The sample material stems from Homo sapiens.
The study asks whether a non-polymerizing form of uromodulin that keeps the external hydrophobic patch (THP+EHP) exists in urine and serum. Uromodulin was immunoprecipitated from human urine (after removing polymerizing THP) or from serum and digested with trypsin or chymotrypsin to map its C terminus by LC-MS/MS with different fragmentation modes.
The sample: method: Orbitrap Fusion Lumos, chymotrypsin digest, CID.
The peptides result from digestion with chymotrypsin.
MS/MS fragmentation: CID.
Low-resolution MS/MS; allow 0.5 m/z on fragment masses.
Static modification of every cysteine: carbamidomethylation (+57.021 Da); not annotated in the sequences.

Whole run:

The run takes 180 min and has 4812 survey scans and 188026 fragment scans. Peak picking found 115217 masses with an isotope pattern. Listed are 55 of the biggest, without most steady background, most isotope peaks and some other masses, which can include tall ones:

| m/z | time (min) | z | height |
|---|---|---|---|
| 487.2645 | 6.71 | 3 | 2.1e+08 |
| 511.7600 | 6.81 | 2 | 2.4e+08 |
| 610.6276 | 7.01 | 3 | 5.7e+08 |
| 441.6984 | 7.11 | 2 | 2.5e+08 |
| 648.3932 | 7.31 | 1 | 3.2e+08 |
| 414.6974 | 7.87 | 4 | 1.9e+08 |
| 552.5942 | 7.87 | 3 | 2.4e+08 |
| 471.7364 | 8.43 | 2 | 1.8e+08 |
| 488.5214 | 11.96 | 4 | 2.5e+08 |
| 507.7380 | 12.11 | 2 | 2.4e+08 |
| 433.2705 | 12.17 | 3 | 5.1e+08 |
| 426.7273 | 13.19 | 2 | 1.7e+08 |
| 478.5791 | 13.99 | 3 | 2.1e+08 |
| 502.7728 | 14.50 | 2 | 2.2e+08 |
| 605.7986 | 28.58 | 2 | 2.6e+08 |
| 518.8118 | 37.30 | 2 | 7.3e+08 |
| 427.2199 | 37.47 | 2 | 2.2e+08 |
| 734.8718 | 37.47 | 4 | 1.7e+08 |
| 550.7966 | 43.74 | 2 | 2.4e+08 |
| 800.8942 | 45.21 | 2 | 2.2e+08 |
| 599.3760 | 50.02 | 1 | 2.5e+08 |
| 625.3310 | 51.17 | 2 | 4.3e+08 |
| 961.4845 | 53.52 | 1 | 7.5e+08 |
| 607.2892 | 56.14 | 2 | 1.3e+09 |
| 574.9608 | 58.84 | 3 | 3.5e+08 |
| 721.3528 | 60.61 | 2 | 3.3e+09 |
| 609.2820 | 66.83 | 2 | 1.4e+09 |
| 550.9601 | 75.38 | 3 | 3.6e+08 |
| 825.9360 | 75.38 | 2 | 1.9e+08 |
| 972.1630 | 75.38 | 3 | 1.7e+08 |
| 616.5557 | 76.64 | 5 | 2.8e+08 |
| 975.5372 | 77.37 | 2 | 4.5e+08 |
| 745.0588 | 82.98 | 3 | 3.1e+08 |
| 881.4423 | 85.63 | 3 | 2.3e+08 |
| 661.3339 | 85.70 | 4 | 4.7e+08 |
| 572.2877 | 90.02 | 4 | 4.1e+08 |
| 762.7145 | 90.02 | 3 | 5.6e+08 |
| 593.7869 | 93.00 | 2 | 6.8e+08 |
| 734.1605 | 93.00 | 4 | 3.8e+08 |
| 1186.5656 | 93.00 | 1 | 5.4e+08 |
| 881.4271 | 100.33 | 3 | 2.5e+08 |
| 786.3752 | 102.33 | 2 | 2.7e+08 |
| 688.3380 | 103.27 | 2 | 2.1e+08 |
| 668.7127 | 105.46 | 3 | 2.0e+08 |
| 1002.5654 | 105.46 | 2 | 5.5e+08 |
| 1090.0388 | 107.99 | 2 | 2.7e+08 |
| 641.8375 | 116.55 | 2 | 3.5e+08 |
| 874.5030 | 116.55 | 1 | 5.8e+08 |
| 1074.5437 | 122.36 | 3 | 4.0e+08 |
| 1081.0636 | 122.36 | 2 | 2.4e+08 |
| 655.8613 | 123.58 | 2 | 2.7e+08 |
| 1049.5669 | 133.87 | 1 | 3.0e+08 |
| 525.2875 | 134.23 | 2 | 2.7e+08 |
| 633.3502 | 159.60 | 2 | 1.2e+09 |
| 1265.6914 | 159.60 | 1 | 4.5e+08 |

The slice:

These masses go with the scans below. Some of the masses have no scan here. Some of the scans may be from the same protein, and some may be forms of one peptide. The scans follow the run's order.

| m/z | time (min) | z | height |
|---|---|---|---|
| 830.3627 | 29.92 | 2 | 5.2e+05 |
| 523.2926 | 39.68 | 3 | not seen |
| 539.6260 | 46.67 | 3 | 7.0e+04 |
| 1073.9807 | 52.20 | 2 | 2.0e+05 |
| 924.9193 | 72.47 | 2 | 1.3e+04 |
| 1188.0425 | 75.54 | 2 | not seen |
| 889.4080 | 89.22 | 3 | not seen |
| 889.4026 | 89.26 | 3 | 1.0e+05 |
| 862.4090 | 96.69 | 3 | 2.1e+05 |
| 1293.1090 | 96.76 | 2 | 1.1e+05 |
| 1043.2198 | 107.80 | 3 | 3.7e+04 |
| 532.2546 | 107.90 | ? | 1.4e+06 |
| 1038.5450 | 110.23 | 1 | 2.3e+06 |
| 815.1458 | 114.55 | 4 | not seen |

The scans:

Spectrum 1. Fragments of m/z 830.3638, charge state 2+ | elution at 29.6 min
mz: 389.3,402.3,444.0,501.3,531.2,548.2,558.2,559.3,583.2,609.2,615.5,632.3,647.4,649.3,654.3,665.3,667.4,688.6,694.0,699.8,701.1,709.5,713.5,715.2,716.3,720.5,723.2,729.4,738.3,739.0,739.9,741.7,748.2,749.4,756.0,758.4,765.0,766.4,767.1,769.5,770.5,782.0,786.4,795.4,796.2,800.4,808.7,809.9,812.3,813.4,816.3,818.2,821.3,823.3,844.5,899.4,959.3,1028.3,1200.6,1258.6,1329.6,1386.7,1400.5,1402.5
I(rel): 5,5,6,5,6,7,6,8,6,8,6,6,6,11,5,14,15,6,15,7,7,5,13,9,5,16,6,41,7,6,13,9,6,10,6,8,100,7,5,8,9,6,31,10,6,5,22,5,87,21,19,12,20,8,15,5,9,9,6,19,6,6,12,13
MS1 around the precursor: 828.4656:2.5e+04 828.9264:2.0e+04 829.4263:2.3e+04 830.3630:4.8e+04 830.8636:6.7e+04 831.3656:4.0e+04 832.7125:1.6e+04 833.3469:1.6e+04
Best hit: KEPACDDPDTEQAAL (0.99)
From: Alpha-2-HS-glycoprotein (AHSG, P12763, Bos taurus), a common contaminant
Identified fragments: 402.3 [y4], 531.2 [y5], 558.2 [a5], 632.3 [y6], 694.0 [b12++], 729.4 [b13++], 765.0 [b14++], 816.3 [b7], 821.3 [parent-H2O++], 844.5 [y8], 959.3 [y9], 1028.3 [b9], 1258.6 [b11], 1386.7 [b12], 1402.5 [y13]

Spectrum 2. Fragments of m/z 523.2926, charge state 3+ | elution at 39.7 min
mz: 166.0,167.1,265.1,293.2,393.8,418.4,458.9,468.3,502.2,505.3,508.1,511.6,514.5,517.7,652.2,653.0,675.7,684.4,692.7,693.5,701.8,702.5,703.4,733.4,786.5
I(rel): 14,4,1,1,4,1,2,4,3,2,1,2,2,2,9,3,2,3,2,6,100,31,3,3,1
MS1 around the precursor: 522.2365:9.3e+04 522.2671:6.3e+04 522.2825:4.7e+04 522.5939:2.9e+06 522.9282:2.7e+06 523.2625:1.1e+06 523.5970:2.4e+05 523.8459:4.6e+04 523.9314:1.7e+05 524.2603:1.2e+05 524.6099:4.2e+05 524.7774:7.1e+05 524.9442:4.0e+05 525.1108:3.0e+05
Best hit: KHTLNQIDSVKVW (0.30)
From: Alpha-2-HS-glycoprotein (AHSG, P12763, Bos taurus), a common contaminant, if the peptide is right
Identified fragments: 517.7 [parent-H2O+++], 652.2 [y11++], 733.4 [y6]

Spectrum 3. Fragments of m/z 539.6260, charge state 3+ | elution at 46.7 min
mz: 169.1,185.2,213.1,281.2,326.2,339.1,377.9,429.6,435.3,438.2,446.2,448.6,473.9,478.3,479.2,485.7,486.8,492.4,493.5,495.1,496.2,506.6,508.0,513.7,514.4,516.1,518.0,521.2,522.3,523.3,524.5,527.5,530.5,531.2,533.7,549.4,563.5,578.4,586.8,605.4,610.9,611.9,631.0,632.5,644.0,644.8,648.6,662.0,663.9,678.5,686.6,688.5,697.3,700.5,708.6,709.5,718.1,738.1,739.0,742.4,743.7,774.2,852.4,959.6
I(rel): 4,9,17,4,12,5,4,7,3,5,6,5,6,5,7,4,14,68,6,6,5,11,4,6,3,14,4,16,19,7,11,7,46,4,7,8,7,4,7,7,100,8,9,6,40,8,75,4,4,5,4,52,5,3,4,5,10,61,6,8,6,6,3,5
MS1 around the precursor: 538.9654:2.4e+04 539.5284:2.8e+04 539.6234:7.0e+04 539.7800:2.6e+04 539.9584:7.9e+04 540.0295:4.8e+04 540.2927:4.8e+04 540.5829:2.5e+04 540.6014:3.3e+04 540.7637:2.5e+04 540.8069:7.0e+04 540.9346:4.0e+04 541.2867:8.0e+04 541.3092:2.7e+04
Best hit: AAVDYINKHLPRGY (0.99)
From: Alpha-2-HS-glycoprotein (AHSG, P12763, Bos taurus), a common contaminant
Identified fragments: 438.2 [b8++], 492.4 [y4], 493.5 [y4 isotope], 506.6 [b9++], 516.1 [y13+++], 549.4 [y9++], 563.5 [b10++], 605.4 [y5], 631.0 [y10++], 688.5 [y11++], 738.1 [y12++], 742.4 [y6]

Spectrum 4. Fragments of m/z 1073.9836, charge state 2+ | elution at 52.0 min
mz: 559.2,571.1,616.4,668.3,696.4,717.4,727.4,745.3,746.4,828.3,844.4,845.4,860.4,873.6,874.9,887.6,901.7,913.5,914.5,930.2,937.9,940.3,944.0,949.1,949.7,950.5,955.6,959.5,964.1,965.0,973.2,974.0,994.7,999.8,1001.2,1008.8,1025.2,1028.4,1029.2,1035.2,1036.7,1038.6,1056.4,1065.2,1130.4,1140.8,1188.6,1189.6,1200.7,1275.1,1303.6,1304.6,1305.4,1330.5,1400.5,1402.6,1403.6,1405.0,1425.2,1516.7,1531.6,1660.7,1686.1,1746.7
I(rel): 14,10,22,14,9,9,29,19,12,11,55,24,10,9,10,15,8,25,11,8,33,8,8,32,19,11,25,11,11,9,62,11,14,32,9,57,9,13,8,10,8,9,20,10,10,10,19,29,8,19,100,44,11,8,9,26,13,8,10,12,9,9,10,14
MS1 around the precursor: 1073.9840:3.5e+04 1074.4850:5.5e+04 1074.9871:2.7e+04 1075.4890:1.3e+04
Against scan 1, the neutral mass is about 487.24 Da heavier. Shared peaks include that scan's y8, y9 and y13. Shifted by that mass, divided by the ion's charge: that scan's b7 to 1303.6 (b12 here), b12++ to 937.9 (b17++ here), b13++ to 973.2 (b18++ here), b14++ to 1008.8 (b19++ here).
Best hit: PVAGYKEPACDDPDTEQAAL (0.99)
From: Alpha-2-HS-glycoprotein (AHSG, P12763, Bos taurus), a common contaminant
Identified fragments: 616.4 [b6], 717.4 [a7], 727.4 [b7-H2O], 745.3 [b7], 746.4 [b7 isotope], 844.4 [y8], 845.4 [y8 isotope], 873.6 [b16++], 913.5 [b9], 914.5 [b9 isotope], 937.9 [b17++], 940.3 [y17++], 959.5 [y9], 973.2 [b18++], 1008.8 [b19++], 1056.4 [y10-H2O or b10-NH3], 1065.2 [parent-H2O++], 1188.6 [b11], 1303.6 [b12], 1304.6 [b12 isotope], 1400.5 [b13], 1402.6 [y13], 1403.6 [y13 isotope], 1531.6 [y14]

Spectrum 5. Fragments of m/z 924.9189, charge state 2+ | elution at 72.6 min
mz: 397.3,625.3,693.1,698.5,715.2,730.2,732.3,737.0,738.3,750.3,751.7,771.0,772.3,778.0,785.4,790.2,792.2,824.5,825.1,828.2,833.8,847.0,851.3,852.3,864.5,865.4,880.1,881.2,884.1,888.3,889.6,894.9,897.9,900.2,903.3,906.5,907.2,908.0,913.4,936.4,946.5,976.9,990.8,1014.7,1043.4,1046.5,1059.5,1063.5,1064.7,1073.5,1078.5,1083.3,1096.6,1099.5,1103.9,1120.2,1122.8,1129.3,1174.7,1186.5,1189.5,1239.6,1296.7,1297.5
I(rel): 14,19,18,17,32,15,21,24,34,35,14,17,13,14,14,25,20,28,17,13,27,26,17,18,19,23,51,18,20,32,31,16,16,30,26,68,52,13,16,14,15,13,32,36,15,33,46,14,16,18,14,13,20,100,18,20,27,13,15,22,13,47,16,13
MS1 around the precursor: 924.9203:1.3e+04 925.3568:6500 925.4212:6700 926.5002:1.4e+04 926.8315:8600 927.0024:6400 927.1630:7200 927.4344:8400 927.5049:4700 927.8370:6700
Best hit: NYKNTEPVLDSDGSYF (0.90)
Identified fragments: 732.3 [b6-H2O], 750.3 [b6], 790.2 [y7], 903.3 [y8], 946.5 [b8], 1059.5 [b9], 1099.5 [y10]

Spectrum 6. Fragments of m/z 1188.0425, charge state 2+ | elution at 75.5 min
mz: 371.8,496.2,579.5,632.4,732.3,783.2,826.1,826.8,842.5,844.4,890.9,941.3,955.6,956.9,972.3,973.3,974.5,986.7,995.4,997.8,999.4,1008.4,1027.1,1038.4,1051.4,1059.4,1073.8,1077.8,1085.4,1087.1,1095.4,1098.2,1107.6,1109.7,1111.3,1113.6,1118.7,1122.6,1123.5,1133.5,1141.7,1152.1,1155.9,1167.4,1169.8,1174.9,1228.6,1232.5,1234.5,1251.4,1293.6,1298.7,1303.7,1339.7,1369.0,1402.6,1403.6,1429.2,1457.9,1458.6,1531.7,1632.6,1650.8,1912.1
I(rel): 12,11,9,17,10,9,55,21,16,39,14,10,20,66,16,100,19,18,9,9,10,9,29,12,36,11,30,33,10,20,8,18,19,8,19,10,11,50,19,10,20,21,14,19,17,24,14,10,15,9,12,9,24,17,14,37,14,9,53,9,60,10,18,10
Against scan 4, this peptide measures about 228.12 Da heavier. Recurring here: that scan's y13 and y14. Shifted by that mass, divided by the ion's charge: scan 4's b9 to 1141.7 (b11 here), b18++ to 1087.1 (b20++ here).
Best hit: LDPVAGYKEPACDDPDTEQAAL (0.90)
From: Alpha-2-HS-glycoprotein (AHSG, P12763, Bos taurus), a common contaminant
Identified fragments: 496.2 [b5], 632.4 [y6], 844.4 [y8 or b8], 955.6 [b9-H2O], 1051.4 [b19++], 1087.1 [b20++], 1113.6 [a11 or b21-H2O++], 1122.6 [b21++ or y21-H2O++], 1141.7 [b11], 1234.5 [y11], 1402.6 [y13], 1403.6 [y13 isotope], 1531.7 [y14]

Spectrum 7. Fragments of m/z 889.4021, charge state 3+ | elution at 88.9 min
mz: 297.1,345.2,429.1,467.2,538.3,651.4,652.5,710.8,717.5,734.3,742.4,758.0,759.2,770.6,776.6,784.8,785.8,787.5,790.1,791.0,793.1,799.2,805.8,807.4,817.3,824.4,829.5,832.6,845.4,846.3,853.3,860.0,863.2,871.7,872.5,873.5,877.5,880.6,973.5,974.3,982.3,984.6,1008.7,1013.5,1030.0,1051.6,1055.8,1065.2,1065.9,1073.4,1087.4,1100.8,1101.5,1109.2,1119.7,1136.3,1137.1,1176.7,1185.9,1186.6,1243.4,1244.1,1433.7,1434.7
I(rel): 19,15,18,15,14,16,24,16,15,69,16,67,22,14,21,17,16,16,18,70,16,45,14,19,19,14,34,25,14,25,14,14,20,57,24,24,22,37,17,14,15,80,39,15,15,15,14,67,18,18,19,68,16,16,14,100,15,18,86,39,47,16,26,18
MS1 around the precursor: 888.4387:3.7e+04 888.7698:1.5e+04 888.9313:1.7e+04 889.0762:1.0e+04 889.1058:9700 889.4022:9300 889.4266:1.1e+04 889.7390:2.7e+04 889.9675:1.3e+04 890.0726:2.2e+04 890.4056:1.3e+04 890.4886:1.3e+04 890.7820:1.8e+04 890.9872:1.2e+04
Best hit: PVAGYKEPACDDPDTEQAALAAVDY (0.90)
From: Alpha-2-HS-glycoprotein (AHSG, P12763, Bos taurus), a common contaminant
Identified fragments: 297.1 [y2], 467.2 [y4], 538.3 [y5], 651.4 [y6], 652.5 [b12++], 824.4 [b8-H2O], 873.5 [b16++], 1008.7 [b19++], 1065.2 [b20++], 1073.4 [b10], 1100.8 [b21++], 1136.3 [b22++], 1176.7 [b23-H2O++], 1185.9 [b23++], 1243.4 [b24++]

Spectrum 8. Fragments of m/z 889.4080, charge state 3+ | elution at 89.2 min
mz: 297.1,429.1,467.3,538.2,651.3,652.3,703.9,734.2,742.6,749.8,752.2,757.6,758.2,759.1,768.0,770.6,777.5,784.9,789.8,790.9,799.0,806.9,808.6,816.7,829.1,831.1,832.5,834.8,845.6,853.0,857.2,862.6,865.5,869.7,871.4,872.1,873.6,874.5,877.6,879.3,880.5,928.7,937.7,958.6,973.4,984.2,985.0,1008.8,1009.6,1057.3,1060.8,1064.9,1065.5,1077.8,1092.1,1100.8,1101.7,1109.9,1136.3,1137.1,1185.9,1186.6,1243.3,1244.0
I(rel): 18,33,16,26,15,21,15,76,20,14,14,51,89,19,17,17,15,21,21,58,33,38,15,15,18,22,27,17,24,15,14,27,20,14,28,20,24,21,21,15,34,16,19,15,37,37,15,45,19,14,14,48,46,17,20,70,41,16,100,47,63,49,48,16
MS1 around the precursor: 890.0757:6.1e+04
Same precursor as scan 7 and at about the same time. Shared peaks include that scan's b21++, b22++, b23++, b24++, y2, y4, y5 and y6.
Best hit: PVAGYKEPACDDPDTEQAALAAVDY (0.90)
From: Alpha-2-HS-glycoprotein (AHSG, P12763, Bos taurus), a common contaminant
Identified fragments: 297.1 [y2], 467.3 [y4], 538.2 [y5], 651.3 [y6], 652.3 [b12++], 758.2 [b14++], 873.6 [b16++], 937.7 [b17++], 973.4 [b18++], 1008.8 [b19++], 1064.9 [b20++], 1100.8 [b21++], 1136.3 [b22++], 1185.9 [b23++], 1243.3 [b24++]

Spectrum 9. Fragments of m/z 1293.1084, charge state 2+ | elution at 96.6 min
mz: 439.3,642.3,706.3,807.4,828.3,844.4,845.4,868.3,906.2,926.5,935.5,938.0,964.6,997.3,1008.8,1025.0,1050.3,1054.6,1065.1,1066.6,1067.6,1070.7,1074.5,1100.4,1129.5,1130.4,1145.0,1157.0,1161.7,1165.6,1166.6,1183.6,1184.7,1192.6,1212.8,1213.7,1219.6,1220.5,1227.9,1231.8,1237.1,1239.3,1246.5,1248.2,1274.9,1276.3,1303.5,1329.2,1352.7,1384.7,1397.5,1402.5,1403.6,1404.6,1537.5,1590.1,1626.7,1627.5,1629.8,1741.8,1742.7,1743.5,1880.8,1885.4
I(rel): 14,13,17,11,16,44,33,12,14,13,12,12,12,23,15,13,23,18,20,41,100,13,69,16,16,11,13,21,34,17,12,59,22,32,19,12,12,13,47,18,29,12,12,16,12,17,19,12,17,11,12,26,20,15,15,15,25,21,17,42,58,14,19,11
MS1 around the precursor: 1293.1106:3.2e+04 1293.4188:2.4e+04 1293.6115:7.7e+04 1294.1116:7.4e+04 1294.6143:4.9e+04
Relative to scan 4, the neutral mass is about 438.25 Da heavier. The peaks in common include scan 4's y8 and y13. Shifted by that mass: scan 4's b6 to 1054.6 (b10 here), b7 to 1183.6 (b11 here), b11 to 1626.7 (b15 here), b12 to 1741.8 (b16 here).
Best hit: IPLDPVAGYKEPACDDPDTEQAAL (0.90)
From: Alpha-2-HS-glycoprotein (AHSG, P12763, Bos taurus), a common contaminant
Identified fragments: 439.3 [b4], 706.3 [b7], 844.4 [y8], 926.5 [b9], 1054.6 [b10], 1065.1 [y20-H2O++], 1074.5 [y10], 1165.6 [b11-H2O], 1183.6 [b11], 1184.7 [b11 isotope], 1402.5 [y13], 1403.6 [y13 isotope], 1626.7 [b15], 1627.5 [b15 isotope], 1741.8 [b16]

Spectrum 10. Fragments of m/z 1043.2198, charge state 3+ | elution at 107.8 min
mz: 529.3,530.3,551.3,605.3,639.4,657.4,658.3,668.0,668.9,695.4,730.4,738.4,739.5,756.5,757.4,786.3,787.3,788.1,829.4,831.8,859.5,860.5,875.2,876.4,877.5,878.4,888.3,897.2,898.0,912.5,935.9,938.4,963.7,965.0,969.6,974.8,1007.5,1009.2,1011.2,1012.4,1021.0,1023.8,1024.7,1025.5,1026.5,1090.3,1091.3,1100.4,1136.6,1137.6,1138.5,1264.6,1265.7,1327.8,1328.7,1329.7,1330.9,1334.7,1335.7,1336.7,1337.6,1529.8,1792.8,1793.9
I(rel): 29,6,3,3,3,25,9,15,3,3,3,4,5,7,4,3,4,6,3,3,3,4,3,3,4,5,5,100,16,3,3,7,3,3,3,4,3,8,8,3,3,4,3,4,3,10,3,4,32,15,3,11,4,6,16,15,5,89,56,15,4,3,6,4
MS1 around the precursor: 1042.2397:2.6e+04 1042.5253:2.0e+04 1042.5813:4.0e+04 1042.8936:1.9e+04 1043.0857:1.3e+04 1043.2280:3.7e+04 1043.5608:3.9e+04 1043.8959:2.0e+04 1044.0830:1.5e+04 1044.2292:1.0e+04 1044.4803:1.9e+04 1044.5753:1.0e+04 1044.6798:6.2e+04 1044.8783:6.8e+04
Best hit: SQKQRLKPIQKMEGM[+15.9949]TNGVAVGQQPSTGL (0.50); alternatively SQKQRLKPIQKM[+15.9949]EGMTNGVAVGQQPSTGL (0.30)
Positional isomers that this scan does not fully resolve.
From: MHC class II regulatory factor RFX1 (RFX1, P22670), if the peptide is right
Identified fragments, taking the likeliest candidate: 730.4 [y7], 787.3 [y8], 897.2 [y18++], 1327.8 [b24++], 1328.7 [y14 or y25++], 1792.8 [y18], 1793.9 [y18 isotope]

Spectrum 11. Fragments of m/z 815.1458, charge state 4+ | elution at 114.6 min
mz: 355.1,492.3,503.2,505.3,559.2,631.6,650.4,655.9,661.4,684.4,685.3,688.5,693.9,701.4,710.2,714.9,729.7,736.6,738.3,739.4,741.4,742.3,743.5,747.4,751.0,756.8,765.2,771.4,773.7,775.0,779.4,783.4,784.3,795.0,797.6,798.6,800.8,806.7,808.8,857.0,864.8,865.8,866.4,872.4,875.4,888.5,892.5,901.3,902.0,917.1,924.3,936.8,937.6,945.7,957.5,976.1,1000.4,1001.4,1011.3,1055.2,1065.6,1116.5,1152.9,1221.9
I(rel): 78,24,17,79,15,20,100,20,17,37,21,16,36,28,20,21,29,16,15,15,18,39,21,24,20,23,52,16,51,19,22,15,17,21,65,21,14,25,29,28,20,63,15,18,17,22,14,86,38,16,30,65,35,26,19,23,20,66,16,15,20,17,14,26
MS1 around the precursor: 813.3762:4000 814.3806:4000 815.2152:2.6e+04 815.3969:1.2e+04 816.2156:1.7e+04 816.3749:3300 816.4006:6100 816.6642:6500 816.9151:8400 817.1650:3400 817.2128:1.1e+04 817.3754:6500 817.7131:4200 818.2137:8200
Relative to scan 3, the neutral mass is about 1640.70 Da heavier. Shared peaks include that scan's y4, y6 and y11++.
Best hit: KEPACDDPDTEQAALAAVDYINKHLPRGY (0.99)
From: Alpha-2-HS-glycoprotein (AHSG, P12763, Bos taurus), a common contaminant
Identified fragments: 355.1 [b3], 492.3 [y4], 688.5 [y11++], 693.9 [b12++], 701.4 [b6], 742.3 [y6], 743.5 [y6 isotope], 765.2 [b14++], 773.7 [y13++], 857.0 [b16++], 865.8 [y15++], 901.3 [y16++], 936.8 [y17++], 1000.4 [y18++ or a9], 1011.3 [b9-NH3], 1065.6 [y19++], 1221.9 [y22++]

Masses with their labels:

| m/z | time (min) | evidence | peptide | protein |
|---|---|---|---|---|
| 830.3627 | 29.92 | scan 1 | KEPACDDPDTEQAAL | AHSG of Bos taurus, a contaminant |
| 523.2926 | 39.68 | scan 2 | KHTLNQIDSVKVW (only a guess) | AHSG of Bos taurus, a contaminant, if the peptide is right |
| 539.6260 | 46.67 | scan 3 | AAVDYINKHLPRGY | AHSG of Bos taurus, a contaminant |
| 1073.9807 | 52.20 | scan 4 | PVAGYKEPACDDPDTEQAAL | AHSG of Bos taurus, a contaminant |
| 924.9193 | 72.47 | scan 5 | NYKNTEPVLDSDGSYF | - |
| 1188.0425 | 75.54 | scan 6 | LDPVAGYKEPACDDPDTEQAAL | AHSG of Bos taurus, a contaminant |
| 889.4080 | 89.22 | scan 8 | PVAGYKEPACDDPDTEQAALAAVDY | AHSG of Bos taurus, a contaminant |
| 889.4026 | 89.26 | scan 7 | PVAGYKEPACDDPDTEQAALAAVDY | AHSG of Bos taurus, a contaminant |
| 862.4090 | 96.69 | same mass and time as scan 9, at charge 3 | IPLDPVAGYKEPACDDPDTEQAAL | AHSG of Bos taurus, a contaminant |
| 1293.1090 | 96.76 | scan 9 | IPLDPVAGYKEPACDDPDTEQAAL | AHSG of Bos taurus, a contaminant |
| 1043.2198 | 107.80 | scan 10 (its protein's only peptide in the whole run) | SQKQRLKPIQKMEGM[+15.9949]TNGVAVGQQPSTGL (uncertain) | RFX1, if the peptide is right (rests on one peptide) |
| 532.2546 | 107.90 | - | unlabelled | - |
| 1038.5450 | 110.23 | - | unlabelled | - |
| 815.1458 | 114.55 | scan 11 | KEPACDDPDTEQAALAAVDYINKHLPRGY | AHSG of Bos taurus, a contaminant |

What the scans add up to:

- Scans 1, 3, 4, 6, 7, 8, 9 and 11: 7 peptides of Alpha-2-HS-glycoprotein (AHSG, P12763, Bos taurus), a common contaminant. These scans cover residues 19-56 of its 359 residues. Scan 2 may belong here too.